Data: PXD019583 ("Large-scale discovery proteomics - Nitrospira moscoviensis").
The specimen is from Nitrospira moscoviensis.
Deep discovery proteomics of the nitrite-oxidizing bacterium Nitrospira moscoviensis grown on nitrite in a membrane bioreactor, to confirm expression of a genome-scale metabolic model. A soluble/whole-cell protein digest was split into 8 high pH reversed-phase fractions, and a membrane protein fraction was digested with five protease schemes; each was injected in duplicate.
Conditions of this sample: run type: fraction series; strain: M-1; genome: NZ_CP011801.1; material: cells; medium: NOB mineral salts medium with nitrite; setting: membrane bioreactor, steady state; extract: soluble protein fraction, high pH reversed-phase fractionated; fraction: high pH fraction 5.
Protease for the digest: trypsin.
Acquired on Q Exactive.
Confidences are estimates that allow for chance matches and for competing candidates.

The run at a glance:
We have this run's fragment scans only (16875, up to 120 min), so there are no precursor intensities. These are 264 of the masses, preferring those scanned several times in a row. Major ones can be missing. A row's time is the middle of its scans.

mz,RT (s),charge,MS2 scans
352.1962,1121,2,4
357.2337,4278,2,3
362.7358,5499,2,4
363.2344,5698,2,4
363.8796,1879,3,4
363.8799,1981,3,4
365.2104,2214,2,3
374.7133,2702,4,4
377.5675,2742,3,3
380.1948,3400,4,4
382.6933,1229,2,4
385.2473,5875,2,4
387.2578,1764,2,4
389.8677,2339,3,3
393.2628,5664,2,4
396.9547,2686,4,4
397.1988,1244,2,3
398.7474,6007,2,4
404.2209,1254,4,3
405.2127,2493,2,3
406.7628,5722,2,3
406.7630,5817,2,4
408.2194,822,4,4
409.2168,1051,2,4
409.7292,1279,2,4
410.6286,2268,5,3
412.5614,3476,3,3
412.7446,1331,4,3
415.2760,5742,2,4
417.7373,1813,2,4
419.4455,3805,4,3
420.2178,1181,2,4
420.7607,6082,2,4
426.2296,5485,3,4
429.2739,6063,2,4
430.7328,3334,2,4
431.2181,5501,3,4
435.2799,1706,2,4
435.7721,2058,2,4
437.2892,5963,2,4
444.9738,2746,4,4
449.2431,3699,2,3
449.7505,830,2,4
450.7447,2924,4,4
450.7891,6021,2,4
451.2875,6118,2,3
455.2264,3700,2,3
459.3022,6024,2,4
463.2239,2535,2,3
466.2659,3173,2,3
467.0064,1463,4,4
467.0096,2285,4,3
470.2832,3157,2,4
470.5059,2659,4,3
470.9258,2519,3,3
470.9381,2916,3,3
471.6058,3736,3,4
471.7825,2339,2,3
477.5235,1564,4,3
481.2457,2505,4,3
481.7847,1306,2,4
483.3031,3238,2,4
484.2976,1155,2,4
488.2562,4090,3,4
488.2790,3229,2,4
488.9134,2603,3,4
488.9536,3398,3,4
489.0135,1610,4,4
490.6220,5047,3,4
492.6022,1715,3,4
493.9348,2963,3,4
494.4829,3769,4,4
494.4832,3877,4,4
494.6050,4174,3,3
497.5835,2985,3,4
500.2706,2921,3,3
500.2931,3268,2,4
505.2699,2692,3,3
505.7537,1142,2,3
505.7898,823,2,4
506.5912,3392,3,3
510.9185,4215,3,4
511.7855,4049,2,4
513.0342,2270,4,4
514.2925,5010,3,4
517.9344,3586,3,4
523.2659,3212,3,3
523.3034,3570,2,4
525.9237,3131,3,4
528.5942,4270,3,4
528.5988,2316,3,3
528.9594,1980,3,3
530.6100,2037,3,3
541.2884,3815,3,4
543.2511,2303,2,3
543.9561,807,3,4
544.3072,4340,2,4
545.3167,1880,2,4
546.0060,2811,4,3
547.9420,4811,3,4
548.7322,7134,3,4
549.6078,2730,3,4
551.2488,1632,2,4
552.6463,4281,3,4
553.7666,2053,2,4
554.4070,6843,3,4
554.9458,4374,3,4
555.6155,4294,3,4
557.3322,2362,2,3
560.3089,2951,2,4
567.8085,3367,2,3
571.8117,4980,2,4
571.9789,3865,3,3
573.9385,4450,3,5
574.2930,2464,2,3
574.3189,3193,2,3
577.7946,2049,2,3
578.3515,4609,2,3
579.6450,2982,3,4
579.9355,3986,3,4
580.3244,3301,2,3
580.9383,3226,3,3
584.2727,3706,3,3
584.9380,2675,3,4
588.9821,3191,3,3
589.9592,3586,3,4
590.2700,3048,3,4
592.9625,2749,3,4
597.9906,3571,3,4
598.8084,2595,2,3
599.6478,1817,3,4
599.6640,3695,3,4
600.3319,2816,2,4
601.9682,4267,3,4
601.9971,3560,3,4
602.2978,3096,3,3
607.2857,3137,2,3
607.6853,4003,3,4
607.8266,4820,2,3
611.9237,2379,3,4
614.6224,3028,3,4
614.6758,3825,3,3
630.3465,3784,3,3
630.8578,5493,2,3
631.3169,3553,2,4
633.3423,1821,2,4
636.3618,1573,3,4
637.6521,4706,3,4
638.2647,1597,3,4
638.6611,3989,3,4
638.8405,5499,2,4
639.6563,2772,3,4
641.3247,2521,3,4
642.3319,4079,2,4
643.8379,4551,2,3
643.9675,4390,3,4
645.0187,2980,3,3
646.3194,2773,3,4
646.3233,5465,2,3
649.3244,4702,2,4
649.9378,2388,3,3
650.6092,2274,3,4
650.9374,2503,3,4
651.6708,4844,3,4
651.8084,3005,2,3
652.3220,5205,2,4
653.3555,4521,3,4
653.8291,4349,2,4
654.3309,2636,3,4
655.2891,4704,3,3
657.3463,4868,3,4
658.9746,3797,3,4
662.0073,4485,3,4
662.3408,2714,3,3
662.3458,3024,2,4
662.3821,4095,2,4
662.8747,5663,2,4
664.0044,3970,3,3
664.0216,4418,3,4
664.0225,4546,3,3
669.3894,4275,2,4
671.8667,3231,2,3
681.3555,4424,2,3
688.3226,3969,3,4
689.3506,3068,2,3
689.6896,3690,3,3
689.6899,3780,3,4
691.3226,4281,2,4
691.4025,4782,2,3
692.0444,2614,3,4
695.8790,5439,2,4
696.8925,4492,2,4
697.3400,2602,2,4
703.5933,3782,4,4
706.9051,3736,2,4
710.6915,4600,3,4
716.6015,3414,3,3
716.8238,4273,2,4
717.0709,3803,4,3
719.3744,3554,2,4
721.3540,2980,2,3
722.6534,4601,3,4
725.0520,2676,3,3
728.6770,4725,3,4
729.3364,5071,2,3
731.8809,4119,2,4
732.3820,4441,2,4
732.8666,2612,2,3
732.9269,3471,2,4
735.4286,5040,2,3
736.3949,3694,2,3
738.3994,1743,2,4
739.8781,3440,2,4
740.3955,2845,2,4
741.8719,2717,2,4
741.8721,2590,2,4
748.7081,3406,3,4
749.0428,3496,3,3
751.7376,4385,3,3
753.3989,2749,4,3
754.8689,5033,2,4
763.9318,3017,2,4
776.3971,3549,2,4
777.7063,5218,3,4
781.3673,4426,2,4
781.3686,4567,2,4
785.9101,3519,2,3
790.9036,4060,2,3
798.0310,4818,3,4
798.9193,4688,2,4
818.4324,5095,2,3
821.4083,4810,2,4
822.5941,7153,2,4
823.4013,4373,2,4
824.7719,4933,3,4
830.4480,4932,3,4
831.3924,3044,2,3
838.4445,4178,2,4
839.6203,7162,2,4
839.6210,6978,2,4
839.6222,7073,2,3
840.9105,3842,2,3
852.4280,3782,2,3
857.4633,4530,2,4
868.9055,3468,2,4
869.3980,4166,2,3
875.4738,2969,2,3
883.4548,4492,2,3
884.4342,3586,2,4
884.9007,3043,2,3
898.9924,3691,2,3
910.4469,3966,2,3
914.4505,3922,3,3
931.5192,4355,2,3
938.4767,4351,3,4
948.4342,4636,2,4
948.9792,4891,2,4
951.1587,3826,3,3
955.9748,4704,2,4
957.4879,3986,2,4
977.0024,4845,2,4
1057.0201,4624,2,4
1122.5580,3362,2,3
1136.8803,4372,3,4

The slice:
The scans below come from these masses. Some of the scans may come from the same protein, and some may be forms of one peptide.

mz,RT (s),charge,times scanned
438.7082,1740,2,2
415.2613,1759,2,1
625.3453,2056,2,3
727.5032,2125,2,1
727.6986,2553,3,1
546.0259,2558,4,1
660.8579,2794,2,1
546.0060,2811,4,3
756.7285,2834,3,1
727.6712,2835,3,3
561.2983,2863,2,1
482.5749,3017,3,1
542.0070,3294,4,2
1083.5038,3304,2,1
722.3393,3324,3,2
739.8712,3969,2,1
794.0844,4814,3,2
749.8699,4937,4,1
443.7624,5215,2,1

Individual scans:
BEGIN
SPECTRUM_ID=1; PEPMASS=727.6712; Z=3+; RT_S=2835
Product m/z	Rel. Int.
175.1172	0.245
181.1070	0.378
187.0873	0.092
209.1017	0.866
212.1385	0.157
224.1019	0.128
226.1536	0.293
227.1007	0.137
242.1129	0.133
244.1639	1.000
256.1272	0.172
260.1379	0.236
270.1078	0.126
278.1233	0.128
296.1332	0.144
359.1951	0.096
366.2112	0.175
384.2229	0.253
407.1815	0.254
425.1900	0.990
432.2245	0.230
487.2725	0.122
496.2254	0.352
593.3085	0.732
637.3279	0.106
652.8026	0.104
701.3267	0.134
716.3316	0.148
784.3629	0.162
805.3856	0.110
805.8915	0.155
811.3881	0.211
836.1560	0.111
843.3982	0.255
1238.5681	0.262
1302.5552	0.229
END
Best match: TWHAPGTKPEDLM(ox)GPDGMPK (90%)
From: Exo-alpha-sialidase (NITMOv2_0447, A0A0K2G7E8)
Assigned peaks: 244.1639 y2 | 425.1900 b3 | 496.2254 b4 | 226.1536 y2-H2O | 1238.5681 y12-CH4SO | 843.3982 y16²⁺ | 407.1815 b3-H2O | 384.2229 internal PGTK | 260.1379 a2 | 432.2245 y4 | 1302.5552 y12 | 811.3881 y16-CH4SO²⁺ | 256.1272 internal PGT | 784.3629 y8-CH4SO | 701.3267 y7 | 270.1078 internal GPD

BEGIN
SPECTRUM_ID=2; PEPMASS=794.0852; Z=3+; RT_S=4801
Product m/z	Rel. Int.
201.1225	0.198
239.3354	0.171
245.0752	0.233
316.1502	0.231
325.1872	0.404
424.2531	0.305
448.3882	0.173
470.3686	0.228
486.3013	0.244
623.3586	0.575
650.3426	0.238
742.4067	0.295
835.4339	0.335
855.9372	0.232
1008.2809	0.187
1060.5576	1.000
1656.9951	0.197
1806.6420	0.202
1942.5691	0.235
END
Best match: ISLDELPEPINVPQPDHPTIR (90%)
From: Glutamate synthase [NADPH] large chain (gltB, A0A0K2GHL8)
Assigned peaks: 1060.5576 y9 | 623.3586 y5 | 325.1872 internal PIN | 835.4339 y7 | 424.2531 internal PINV | 742.4067 y13²⁺ | 486.3013 y4 | 245.0752 internal DE | 316.1502 internal SLD | 201.1225 b2

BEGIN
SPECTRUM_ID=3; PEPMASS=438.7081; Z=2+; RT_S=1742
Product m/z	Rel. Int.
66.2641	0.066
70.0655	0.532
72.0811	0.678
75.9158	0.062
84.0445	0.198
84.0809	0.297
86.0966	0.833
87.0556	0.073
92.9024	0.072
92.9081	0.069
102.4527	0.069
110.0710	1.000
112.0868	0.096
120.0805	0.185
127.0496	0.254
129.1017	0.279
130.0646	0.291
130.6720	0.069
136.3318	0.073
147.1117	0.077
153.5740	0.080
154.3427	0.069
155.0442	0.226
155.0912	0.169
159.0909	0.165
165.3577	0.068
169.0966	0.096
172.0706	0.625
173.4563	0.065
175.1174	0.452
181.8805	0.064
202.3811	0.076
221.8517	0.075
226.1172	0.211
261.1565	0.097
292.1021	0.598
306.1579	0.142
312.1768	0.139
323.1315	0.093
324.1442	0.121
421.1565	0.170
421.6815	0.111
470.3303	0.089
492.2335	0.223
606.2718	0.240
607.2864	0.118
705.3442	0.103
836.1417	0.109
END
Best match: GNVNWMR (99%)
From: Glutamate synthase [NADPH] large chain (gltB, A0A0K2GHL8)
Assigned peaks: 72.0811 imm. V | 172.0706 b2 | 175.1174 y1 | 606.2718 y4 | 155.0442 b2-NH3 | 492.2335 y3 | 159.0909 imm. W | 306.1579 y2 | 705.3442 y5 | 112.0868 imm. R-NH3 | 87.0556 imm. N

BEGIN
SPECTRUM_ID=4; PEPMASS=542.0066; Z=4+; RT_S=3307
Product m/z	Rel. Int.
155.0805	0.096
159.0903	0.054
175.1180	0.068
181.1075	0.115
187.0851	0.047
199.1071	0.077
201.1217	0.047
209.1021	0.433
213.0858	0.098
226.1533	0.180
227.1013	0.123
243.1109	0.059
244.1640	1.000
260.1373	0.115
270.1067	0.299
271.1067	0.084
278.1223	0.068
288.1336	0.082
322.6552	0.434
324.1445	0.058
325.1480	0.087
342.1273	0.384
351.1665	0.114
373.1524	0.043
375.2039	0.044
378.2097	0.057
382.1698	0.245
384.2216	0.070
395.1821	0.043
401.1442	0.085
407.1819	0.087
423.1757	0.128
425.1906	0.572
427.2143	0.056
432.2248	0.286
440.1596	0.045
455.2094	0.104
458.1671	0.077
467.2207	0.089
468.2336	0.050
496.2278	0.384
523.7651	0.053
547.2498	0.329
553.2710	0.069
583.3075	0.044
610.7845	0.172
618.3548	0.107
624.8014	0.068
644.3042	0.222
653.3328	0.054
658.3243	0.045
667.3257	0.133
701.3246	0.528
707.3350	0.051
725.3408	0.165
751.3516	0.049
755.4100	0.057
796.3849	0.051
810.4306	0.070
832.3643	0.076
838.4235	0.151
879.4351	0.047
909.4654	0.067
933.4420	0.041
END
Relative to scan 1, this peptide measures about 15.99 Da lighter. The peaks in common include that scan's b3, b4, y2, y4 and y7.
Best match: TWHAPGTKPEDLMGPDGMPK (99%)
From: Exo-alpha-sialidase (NITMOv2_0447, A0A0K2G7E8)
Assigned peaks: 244.1640 y2 | 425.1906 b3 | 701.3246 y7 | 322.6552 y6²⁺ | 209.1021 internal HA | 342.1273 internal PED | 496.2278 b4 | 547.2498 y5 | 270.1067 internal GPD | 432.2248 y4 | 644.3042 y6 | 226.1533 y2-H2O | 610.7845 b11²⁺ | 667.3257 b12²⁺ | 227.1013 internal PE | 181.1075 internal HA-CO | 260.1373 a2 | 351.1665 y7²⁺ | 455.2094 internal PEDL | 213.0858 internal PD | 155.0805 internal PG | 407.1819 b3-H2O | 401.1442 internal MGPD | 288.1336 b2 | 199.1071 internal PE-CO | 832.3643 y8 | 384.2216 internal PGTK | 553.2710 b10²⁺ | 324.1445 internal WH | 159.0903 imm. W | 468.2336 a4 | 751.3516 b7 | 879.4351 b8 | 658.3243 b12-H2O²⁺ | 375.2039 y3 | 395.1821 internal WHA

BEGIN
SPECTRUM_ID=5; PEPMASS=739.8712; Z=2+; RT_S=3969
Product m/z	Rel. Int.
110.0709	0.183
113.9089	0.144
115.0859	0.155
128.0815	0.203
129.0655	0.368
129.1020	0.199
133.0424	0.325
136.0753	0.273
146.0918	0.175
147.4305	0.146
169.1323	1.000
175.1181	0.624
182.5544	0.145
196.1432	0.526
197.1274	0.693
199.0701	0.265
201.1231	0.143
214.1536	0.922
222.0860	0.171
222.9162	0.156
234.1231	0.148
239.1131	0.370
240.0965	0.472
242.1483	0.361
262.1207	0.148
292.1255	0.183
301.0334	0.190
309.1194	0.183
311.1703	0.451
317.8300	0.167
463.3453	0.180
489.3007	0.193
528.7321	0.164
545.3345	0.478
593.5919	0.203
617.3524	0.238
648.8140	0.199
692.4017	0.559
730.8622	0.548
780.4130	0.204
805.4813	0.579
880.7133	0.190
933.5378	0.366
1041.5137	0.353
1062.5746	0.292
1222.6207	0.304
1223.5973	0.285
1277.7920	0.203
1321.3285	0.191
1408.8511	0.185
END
Best match: QQC(cam)EQLFASIVR (99%)
From: Glutamate synthase [NADPH] large chain (gltB, A0A0K2GHL8)
Assigned peaks: 175.1181 y1 | 805.4813 y7 | 692.4017 y6 | 730.8622 precursor-H2O²⁺ | 545.3345 y5 | 240.0965 b2-NH3 | 239.1131 b2-H2O | 933.5378 y8 | 133.0424 imm. C(cam) | 1222.6207 y10 | 1062.5746 y9

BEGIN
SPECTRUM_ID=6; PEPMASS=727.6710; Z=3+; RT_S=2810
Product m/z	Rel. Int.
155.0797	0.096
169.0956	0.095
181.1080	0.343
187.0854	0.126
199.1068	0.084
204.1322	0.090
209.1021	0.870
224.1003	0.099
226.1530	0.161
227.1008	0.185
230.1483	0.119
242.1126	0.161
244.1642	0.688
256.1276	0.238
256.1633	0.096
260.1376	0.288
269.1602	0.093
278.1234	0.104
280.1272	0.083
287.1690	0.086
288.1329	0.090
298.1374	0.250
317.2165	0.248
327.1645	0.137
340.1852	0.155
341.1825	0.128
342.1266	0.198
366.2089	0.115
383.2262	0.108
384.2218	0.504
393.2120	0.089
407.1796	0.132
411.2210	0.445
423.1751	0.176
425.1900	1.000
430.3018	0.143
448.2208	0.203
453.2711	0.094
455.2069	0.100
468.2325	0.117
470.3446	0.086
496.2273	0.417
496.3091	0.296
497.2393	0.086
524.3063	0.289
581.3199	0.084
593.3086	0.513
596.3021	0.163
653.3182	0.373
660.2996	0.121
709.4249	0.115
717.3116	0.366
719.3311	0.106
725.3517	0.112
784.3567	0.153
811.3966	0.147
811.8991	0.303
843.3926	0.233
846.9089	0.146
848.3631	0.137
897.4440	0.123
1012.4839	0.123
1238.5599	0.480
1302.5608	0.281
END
The same precursor as scan 1 and at about the same time. A modification may sit on another residue here, which would move the fragments between the two sites. Shared peaks include that scan's b3, b4, y2, y12 and y16²⁺.
Best match: TWHAPGTKPEDLMGPDGM(ox)PK (90%)
From: Exo-alpha-sialidase (NITMOv2_0447, A0A0K2G7E8)
Assigned peaks: 425.1900 b3 | 244.1642 y2 | 384.2218 y4-CH4SO | 1238.5599 y12-CH4SO | 496.2273 b4 | 653.3182 y7-CH4SO | 717.3116 y7 | 260.1376 a2 | 1302.5608 y12 | 256.1276 internal PGT | 843.3926 y16²⁺ | 448.2208 y4 | 342.1266 internal PED | 596.3021 y6-CH4SO | 226.1530 y2-H2O | 784.3567 y8-CH4SO | 811.3966 y16-CH4SO²⁺ | 327.1645 internal APGT | 848.3631 y8 | 407.1796 b3-H2O | 897.4440 y9-CH4SO | 660.2996 y6 | 468.2325 a4 | 269.1602 internal GTK-H2O | 288.1329 b2 | 287.1690 internal GTK

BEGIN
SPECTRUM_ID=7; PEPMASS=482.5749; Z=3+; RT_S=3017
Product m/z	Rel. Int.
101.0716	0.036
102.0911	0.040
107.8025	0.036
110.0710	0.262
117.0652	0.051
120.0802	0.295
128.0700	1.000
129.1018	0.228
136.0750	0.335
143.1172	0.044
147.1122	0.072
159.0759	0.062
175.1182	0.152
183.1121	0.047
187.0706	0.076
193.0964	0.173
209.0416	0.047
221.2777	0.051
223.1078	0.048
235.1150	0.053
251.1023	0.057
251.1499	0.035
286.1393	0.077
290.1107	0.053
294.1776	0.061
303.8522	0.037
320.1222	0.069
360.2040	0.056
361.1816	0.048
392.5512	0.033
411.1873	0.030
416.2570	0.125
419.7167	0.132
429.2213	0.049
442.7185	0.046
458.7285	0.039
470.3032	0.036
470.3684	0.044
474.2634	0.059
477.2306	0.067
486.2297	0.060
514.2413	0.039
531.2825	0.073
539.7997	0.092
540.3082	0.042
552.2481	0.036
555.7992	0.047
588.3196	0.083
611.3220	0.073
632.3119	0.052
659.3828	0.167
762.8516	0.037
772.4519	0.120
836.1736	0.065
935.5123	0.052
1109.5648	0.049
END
Best match: GNVNWMRARQ(deam)GR (40%)
From: Glutamate synthase [NADPH] large chain (gltB, A0A0K2GHL8), if the peptide is right
Assigned peaks: 175.1182 y1 | 588.3196 y5 | 531.2825 y8²⁺ | 361.1816 y3

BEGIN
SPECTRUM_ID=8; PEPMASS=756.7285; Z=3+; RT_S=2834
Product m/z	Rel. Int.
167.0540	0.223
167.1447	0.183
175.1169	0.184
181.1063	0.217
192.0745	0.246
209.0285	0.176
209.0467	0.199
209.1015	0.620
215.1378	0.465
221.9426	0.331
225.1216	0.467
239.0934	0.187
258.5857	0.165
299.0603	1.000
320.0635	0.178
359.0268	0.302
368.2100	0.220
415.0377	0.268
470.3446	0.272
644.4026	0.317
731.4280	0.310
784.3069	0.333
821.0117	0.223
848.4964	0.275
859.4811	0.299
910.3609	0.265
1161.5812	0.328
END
Best match: AHADKVLISGDSGGTGASPLSSIK (90%)
From: Glutamate synthase [NADPH] large chain (gltB, A0A0K2GHL8)
Assigned peaks: 209.1015 b2 | 644.4026 y6 | 731.4280 y7 | 859.4811 y9 | 848.4964 b8 | 368.2100 b7²⁺ | 181.1063 a2

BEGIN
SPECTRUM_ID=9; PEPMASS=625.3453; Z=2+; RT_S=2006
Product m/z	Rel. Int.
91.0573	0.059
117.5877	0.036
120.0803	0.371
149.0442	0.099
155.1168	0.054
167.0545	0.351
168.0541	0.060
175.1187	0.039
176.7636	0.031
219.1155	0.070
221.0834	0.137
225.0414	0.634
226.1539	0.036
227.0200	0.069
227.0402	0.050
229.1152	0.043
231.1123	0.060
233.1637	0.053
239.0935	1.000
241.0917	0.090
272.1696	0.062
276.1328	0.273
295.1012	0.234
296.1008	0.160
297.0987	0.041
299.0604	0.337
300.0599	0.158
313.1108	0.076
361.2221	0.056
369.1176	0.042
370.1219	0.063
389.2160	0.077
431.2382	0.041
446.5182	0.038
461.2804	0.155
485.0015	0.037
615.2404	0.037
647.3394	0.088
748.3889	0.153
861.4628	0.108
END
Best match: GAFILTADGTRK (90%)
From: Exo-alpha-sialidase (NITMOv2_0447, A0A0K2G7E8)
Assigned peaks: 120.0803 imm. F | 276.1328 b3 | 461.2804 y4 | 748.3889 y7 | 861.4628 y8 | 647.3394 y6 | 389.2160 b4 | 361.2221 a4 | 431.2382 y8²⁺

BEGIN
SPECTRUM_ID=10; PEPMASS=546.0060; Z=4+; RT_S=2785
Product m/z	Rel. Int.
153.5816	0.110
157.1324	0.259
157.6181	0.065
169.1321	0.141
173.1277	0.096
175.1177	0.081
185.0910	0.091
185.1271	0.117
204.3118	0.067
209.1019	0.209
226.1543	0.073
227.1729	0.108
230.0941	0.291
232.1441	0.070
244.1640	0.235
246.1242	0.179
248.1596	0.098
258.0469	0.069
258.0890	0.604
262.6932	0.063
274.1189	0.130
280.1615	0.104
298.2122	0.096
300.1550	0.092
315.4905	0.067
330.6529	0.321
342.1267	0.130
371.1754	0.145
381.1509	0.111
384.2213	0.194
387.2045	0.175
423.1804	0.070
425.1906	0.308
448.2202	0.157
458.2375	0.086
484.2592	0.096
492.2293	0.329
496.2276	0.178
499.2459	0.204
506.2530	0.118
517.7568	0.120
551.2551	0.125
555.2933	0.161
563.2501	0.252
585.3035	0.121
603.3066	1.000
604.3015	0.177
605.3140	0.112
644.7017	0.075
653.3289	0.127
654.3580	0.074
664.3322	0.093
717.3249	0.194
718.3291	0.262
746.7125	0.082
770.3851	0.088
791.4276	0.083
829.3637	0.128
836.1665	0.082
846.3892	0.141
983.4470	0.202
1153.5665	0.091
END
The same neutral mass as scan 1, at another charge. A modification may sit on another residue here, which would move the fragments between the two sites. Shared peaks include scan 1's b3, b4 and y2.
Best match: TWHAPGTKPEDLMGPDGM(ox)PK (90%)
From: Exo-alpha-sialidase (NITMOv2_0447, A0A0K2G7E8)
Assigned peaks: 330.6529 y6²⁺ | 425.1906 b3 | 563.2501 y5 | 244.1640 y2 | 499.2459 y5-CH4SO | 384.2213 y4-CH4SO | 717.3249 y7 | 496.2276 b4 | 448.2202 y4 | 226.1543 y2-H2O

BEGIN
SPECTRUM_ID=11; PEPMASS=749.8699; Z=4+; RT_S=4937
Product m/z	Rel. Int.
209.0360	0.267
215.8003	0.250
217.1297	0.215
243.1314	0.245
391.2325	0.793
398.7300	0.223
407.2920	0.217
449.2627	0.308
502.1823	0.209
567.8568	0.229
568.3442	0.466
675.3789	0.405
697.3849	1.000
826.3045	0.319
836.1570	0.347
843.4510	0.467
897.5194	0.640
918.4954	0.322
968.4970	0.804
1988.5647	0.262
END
Best match: QDHGLDC(cam)VLDNQLIELC(cam)KPALETGQK isolated at M+2 (60%)
From: Glutamate synthase [NADPH] large chain (gltB, A0A0K2GHL8), if the peptide is right
Assigned peaks: 843.4510 y8 | 675.3789 y6 | 826.3045 b7

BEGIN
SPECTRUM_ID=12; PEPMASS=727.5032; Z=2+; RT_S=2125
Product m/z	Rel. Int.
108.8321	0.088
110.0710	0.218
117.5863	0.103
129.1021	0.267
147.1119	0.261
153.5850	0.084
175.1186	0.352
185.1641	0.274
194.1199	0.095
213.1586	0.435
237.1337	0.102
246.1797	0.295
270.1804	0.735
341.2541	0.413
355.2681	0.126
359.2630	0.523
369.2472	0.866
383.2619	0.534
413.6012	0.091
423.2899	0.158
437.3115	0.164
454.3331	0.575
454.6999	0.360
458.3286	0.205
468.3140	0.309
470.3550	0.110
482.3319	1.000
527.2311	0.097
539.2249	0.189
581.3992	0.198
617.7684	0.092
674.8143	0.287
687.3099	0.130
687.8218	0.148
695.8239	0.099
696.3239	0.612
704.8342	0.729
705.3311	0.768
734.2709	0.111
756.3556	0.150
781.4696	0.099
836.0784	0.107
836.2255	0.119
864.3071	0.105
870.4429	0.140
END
Best match: no reliable match

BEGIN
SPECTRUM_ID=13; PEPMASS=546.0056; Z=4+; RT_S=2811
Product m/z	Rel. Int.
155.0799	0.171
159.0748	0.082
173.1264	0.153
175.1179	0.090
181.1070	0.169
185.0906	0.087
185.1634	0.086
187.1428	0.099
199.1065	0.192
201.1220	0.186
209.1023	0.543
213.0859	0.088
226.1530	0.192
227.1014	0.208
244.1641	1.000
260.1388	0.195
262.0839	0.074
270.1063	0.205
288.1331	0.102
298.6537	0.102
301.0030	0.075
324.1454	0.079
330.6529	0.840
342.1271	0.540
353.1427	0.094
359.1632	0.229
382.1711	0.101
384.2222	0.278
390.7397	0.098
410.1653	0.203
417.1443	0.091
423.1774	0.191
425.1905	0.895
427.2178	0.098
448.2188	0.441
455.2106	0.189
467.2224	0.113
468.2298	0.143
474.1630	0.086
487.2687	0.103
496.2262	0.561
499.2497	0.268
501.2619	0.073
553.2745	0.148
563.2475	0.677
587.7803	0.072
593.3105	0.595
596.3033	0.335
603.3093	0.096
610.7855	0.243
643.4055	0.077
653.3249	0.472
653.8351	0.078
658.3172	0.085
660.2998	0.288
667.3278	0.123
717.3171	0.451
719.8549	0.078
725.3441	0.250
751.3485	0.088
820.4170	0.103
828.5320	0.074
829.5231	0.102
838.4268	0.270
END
Same neutral mass as scan 1, at another charge and at about the same time. A modification may sit on another residue here, which would move the fragments between the two sites. The peaks in common include that scan's b3, b4 and y2.
Best match: TWHAPGTKPEDLMGPDGM(ox)PK (99%)
From: Exo-alpha-sialidase (NITMOv2_0447, A0A0K2G7E8)
Assigned peaks: 244.1641 y2 | 425.1905 b3 | 330.6529 y6²⁺ | 563.2475 y5 | 496.2262 b4 | 209.1023 internal HA | 342.1271 internal PED | 653.3249 y7-CH4SO | 717.3171 y7 | 448.2188 y4 | 596.3033 y6-CH4SO | 660.2998 y6 | 384.2222 y4-CH4SO | 499.2497 y5-CH4SO | 610.7855 b11²⁺ | 359.1632 y7²⁺ | 227.1014 internal PE | 270.1063 internal GPD | 260.1388 a2 | 199.1065 internal PE-CO | 226.1530 y2-H2O | 455.2106 internal PEDL | 155.0799 internal PG | 181.1070 internal HA-CO | 553.2745 b10²⁺ | 468.2298 a4 | 667.3278 b12²⁺ | 288.1331 b2 | 298.6537 y6-CH4SO²⁺ | 417.1443 internal PDGM(ox) | 751.3485 b7 | 213.0859 internal PD | 185.0906 internal PD-CO | 658.3172 b12-H2O²⁺ | 159.0748 internal GT | 324.1454 internal WH

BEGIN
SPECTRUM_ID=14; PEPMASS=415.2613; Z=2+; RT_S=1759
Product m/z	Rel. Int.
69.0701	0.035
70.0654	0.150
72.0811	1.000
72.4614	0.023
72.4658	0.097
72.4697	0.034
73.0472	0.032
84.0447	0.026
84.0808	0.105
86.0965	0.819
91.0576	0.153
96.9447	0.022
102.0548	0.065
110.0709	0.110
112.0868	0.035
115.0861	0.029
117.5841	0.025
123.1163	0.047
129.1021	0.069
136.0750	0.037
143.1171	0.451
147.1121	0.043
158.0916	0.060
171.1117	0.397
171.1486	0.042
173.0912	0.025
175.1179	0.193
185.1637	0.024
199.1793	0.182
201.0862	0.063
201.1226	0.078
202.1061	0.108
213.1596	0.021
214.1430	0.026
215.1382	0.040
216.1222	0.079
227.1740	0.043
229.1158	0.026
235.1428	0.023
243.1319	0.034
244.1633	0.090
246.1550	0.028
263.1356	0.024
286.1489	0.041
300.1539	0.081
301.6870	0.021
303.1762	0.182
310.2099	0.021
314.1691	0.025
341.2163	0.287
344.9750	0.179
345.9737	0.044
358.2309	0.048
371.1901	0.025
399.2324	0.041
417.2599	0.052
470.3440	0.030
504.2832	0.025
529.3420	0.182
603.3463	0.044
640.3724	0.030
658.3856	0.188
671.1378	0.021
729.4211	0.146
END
Best match: IIVYPPK (98%)
From: Glutamate synthase [NADPH] large chain (gltB, A0A0K2GHL8)
Assigned peaks: 72.0811 imm. V | 86.0965 imm. L/I | 341.2163 y3 | 199.1793 a2 | 70.0654 imm. P | 84.0808 imm. K-NH3 | 244.1633 y2 | 129.1021 y1-H2O | 603.3463 y5 | 147.1121 y1 | 227.1740 b2 | 136.0750 imm. Y | 504.2832 y4 | 263.1356 internal VY | 185.1637 internal IV-CO | 235.1428 internal VY-CO | 213.1596 internal IV
Likely also present: VAELLGAR [z=2] - 171.1117 b2 | 175.1179 y1 | 246.1550 y2 | 300.1539 b3 | 303.1762 y3 | 529.3420 y5 | 658.3856 y6 | 729.4211 y7

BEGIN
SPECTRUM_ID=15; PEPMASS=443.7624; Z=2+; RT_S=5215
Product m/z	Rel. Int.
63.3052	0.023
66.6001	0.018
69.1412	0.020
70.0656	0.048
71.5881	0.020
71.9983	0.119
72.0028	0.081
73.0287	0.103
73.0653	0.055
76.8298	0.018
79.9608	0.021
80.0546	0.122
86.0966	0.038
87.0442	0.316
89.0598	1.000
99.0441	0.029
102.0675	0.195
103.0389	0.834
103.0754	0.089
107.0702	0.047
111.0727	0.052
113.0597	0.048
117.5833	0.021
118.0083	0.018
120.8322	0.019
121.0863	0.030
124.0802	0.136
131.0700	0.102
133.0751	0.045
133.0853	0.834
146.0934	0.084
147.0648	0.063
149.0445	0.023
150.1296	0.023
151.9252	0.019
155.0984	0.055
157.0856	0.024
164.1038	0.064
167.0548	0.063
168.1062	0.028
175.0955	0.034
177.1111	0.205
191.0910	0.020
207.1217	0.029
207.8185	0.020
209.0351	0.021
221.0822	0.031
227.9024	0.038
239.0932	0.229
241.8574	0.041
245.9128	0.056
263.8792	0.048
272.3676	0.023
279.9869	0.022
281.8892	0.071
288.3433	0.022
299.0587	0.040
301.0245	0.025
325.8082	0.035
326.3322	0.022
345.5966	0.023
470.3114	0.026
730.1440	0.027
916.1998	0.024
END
Best match: unassigned

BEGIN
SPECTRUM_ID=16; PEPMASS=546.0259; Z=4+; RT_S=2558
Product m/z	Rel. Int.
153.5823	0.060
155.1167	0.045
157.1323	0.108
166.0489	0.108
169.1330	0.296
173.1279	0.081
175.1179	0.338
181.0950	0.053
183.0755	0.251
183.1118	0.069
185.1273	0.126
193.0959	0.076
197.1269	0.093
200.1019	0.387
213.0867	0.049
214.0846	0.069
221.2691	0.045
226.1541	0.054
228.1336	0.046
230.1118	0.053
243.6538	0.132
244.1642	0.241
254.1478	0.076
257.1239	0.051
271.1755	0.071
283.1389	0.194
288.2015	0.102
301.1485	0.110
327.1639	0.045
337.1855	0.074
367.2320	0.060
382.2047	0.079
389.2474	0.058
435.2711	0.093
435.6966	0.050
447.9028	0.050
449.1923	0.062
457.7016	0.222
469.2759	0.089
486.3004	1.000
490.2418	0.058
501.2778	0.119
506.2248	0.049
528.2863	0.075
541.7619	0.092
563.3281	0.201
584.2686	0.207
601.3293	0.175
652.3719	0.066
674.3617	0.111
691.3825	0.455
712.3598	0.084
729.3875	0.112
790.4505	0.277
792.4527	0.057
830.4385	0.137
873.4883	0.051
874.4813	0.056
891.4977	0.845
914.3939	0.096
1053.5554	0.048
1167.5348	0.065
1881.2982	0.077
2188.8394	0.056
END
Best match: KC(cam)HLNTC(cam)PVGIATQDPTLR (99%)
From: Glutamate synthase [NADPH] large chain (gltB, A0A0K2GHL8)
Assigned peaks: 486.3004 y4 | 175.1179 y1 | 457.7016 b7²⁺ | 584.2686 b10²⁺ | 601.3293 y5 | 830.4385 y7 | 243.6538 y4²⁺ | 729.3875 y6 | 288.2015 y2 | 914.3939 b7 | 541.7619 precursor-NH3⁴⁺ | 469.2759 y4-NH3 | 712.3598 y6-NH3 | 254.1478 internal PVG | 271.1755 y2-NH3 | 1167.5348 b10 | 449.1923 b7-NH3²⁺ | 367.2320 internal PVGI | 389.2474 y3 | 506.2248 b8²⁺ | 1053.5554 y10-H2O | 327.1639 b5²⁺
Likely also present: AQTVQQFLR [z=2] - 200.1019 b2 | 301.1485 b3 | 435.2711 y3 | 563.3281 y4 | 691.3825 y5 | 790.4505 y6 | 891.4977 y7

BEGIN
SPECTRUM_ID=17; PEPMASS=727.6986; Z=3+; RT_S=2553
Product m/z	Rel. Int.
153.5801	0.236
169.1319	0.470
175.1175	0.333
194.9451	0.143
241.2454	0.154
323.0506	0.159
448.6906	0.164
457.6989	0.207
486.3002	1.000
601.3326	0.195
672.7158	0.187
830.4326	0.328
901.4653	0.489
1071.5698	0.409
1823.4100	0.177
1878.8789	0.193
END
Same neutral mass as scan 16, at another charge and at about the same time. Shared peaks include scan 16's b7²⁺, y1, y4, y5 and y7.
Best match: KC(cam)HLNTC(cam)PVGIATQDPTLR (90%)
From: Glutamate synthase [NADPH] large chain (gltB, A0A0K2GHL8)
Assigned peaks: 486.3002 y4 | 901.4653 y8 | 1071.5698 y10 | 175.1175 y1 | 830.4326 y7 | 457.6989 b7²⁺ | 601.3326 y5 | 448.6906 b7-H2O²⁺

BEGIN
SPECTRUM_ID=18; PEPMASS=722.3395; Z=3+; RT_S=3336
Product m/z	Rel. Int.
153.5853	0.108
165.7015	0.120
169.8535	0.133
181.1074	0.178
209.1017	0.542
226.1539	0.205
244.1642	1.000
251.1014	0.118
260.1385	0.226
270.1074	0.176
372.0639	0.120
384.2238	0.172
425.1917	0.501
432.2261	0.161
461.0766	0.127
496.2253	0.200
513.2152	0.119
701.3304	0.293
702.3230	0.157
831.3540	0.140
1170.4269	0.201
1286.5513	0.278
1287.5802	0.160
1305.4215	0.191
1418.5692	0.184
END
Same neutral mass as scan 4, in a different charge state and at about the same time. Recurring here: that scan's b3, b4, y2, y4 and y7.
Best match: TWHAPGTKPEDLMGPDGMPK (90%)
From: Exo-alpha-sialidase (NITMOv2_0447, A0A0K2G7E8)
Assigned peaks: 244.1642 y2 | 209.1017 internal HA | 425.1917 b3 | 701.3304 y7 | 1286.5513 y12 | 260.1385 a2 | 226.1539 y2-H2O | 496.2253 b4 | 181.1074 internal HA-CO | 270.1074 internal GPD | 384.2238 internal PGTK | 432.2261 y4

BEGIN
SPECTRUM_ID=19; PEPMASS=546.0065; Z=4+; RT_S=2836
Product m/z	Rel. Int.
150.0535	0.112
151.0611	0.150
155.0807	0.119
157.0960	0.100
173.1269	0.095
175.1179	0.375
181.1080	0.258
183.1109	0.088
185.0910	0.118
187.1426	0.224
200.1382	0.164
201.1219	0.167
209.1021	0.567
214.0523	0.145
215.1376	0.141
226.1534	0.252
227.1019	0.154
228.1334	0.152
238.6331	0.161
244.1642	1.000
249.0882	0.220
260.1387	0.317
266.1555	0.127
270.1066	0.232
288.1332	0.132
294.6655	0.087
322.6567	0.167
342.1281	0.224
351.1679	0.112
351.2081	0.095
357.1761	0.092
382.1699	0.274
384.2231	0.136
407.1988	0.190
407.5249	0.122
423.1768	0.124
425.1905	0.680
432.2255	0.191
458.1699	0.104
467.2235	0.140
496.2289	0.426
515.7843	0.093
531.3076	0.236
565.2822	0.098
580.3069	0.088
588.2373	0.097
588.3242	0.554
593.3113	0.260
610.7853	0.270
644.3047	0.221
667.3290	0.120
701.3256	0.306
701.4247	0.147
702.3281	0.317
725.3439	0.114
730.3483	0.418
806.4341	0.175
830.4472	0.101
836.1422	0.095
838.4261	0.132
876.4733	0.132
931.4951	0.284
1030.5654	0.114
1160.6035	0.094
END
Same precursor as scan 10. A modification may sit on another residue here, which would move the fragments between the two sites. The peaks in common include scan 10's b3, b4 and y2.
Best match: TWHAPGTKPEDLM(ox)GPDGMPK (90%)
From: Exo-alpha-sialidase (NITMOv2_0447, A0A0K2G7E8)
Assigned peaks: 244.1642 y2 | 425.1905 b3 | 496.2289 b4 | 260.1387 a2 | 701.3256 y7 | 610.7853 b11²⁺ | 226.1534 y2-H2O | 270.1066 internal GPD | 342.1281 internal PED | 644.3047 y6 | 432.2255 y4 | 322.6567 y6²⁺ | 384.2231 internal PGTK | 288.1332 b2 | 407.5249 b11³⁺ | 667.3290 b12²⁺ | 351.1679 y7²⁺
Likely also present: TM(ox)NLEVTELGPMKR [z=3] - 175.1179 y1 | 249.0882 b2 | 531.3076 y4 | 588.3242 y5 | 830.4472 y7 | 931.4951 y8 | 1030.5654 y9

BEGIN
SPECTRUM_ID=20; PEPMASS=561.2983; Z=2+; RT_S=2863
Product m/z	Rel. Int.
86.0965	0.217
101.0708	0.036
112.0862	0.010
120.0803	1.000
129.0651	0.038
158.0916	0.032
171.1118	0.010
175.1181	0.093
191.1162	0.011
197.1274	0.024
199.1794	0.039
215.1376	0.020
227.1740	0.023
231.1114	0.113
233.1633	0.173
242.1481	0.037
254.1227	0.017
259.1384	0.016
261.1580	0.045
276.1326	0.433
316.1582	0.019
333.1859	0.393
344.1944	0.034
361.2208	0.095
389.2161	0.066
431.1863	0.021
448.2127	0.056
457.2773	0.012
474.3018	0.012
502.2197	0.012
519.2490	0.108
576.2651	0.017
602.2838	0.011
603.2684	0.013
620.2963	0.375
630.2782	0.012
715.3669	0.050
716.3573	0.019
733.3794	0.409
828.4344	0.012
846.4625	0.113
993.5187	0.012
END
Relative to scan 9, the neutral mass is about 128.09 Da lighter. Recurring here: that scan's b3 and b4. Moved by the same mass: that scan's y4 to 333.1859 (y3 here), y6 to 519.2490 (y5 here), y7 to 620.2963 (y6 here), y8 to 733.3794 (y7 here).
Best match: GAFILTADGTR (99%)
From: Exo-alpha-sialidase (NITMOv2_0447, A0A0K2G7E8)
Assigned peaks: 120.0803 imm. F | 276.1326 b3 | 733.3794 y7 | 333.1859 y3 | 620.2963 y6 | 86.0965 imm. L/I | 233.1633 internal FI-CO | 846.4625 y8 | 519.2490 y5 | 361.2208 a4 | 175.1181 y1 | 389.2161 b4 | 448.2127 y4 | 715.3669 y7-H2O | 261.1580 internal FI | 199.1794 internal IL-CO | 129.0651 b2 | 101.0708 a2 | 158.0916 y1-NH3 | 197.1274 internal LT-H2O | 227.1740 internal IL | 431.1863 y4-NH3 | 215.1376 internal LT | 316.1582 y3-NH3 | 716.3573 y7-NH3 | 259.1384 y2-NH3 | 603.2684 y6-NH3 | 502.2197 y5-NH3 | 602.2838 y6-H2O | 112.0862 imm. R-NH3

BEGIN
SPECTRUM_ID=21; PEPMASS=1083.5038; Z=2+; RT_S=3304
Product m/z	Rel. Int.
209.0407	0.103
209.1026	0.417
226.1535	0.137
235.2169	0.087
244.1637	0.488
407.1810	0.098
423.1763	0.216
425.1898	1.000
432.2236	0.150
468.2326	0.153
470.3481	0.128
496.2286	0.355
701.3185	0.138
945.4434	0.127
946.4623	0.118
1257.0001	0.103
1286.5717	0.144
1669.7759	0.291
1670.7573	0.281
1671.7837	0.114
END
Best match: TWHAPGTKPEDLMGPDGMPK isolated at M+1 (90%)
From: Exo-alpha-sialidase (NITMOv2_0447, A0A0K2G7E8)
Assigned peaks: 425.1898 b3 | 244.1637 y2 | 209.1026 internal HA | 496.2286 b4 | 1669.7759 y16 | 468.2326 a4 | 432.2236 y4 | 1286.5717 y12 | 701.3185 y7 | 226.1535 y2-H2O | 945.4434 y9 | 407.1810 b3-H2O

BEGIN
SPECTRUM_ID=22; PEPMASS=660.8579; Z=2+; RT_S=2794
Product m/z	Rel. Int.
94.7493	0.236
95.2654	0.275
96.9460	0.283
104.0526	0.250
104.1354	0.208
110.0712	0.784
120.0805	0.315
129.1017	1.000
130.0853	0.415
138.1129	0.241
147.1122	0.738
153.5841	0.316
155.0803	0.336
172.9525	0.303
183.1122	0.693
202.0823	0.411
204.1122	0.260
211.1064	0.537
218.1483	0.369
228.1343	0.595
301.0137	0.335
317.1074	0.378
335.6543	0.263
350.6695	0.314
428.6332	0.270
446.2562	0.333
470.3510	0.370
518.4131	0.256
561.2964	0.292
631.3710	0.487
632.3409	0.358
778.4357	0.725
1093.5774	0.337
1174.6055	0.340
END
Best match: LNSDLFGKDLAK (99%)
From: Glutamate synthase [NADPH] large chain (gltB, A0A0K2GHL8)
Assigned peaks: 129.1017 y1-H2O | 147.1122 y1 | 778.4357 y7 | 228.1343 b2 | 211.1064 b2-NH3 | 631.3710 y6 | 130.0853 y1-NH3 | 317.1074 internal NSD | 218.1483 y2 | 1174.6055 b11 | 1093.5774 y10 | 446.2562 y4 | 120.0805 imm. F

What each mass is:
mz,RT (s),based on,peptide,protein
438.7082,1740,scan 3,GNVNWMR,gltB
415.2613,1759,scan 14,IIVYPPK,gltB
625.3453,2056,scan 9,GAFILTADGTRK,Exo-alpha-sialidase (A0A0K2G7E8)
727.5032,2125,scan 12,unknown,-
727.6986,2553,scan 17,KC(cam)HLNTC(cam)PVGIATQDPTLR,gltB
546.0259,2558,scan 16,KC(cam)HLNTC(cam)PVGIATQDPTLR,gltB
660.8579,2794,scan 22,LNSDLFGKDLAK,gltB
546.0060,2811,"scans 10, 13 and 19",TWHAPGTKPEDLMGPDGM(ox)PK,Exo-alpha-sialidase (A0A0K2G7E8)
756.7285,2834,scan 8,AHADKVLISGDSGGTGASPLSSIK,gltB
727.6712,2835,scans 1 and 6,TWHAPGTKPEDLMGPDGM(ox)PK,Exo-alpha-sialidase (A0A0K2G7E8)
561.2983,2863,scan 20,GAFILTADGTR,Exo-alpha-sialidase (A0A0K2G7E8)
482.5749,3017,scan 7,GNVNWMRARQ(deam)GR (only a guess),"gltB, if the peptide is right"
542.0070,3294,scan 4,TWHAPGTKPEDLMGPDGMPK,Exo-alpha-sialidase (A0A0K2G7E8)
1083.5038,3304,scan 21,TWHAPGTKPEDLMGPDGMPK isolated at M+1,Exo-alpha-sialidase (A0A0K2G7E8)
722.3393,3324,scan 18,TWHAPGTKPEDLMGPDGMPK,Exo-alpha-sialidase (A0A0K2G7E8)
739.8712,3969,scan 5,QQC(cam)EQLFASIVR,gltB
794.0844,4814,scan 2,ISLDELPEPINVPQPDHPTIR,gltB
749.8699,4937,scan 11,QDHGLDC(cam)VLDNQLIELC(cam)KPALETGQK isolated at M+2 (uncertain),"gltB, if the peptide is right"
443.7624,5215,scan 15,unknown,-

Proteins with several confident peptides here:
- Scans 1, 4, 6, 9, 10, 13, 18, 19, 20 and 21: 3 peptides of Exo-alpha-sialidase (NITMOv2_0447, A0A0K2G7E8). These scans cover residues 13-24 and 73-92 of its 393 residues.
- Scans 2, 3, 5, 8, 14, 16, 17 and 22: 7 peptides of Glutamate synthase [NADPH] large chain (gltB, A0A0K2GHL8). These scans cover residues 109-120, 263-269, 275-286, 449-469, 1043-1066, 1134-1152 and 1334-1340 of its 1506 residues. Scans 7 and 11 may belong here too.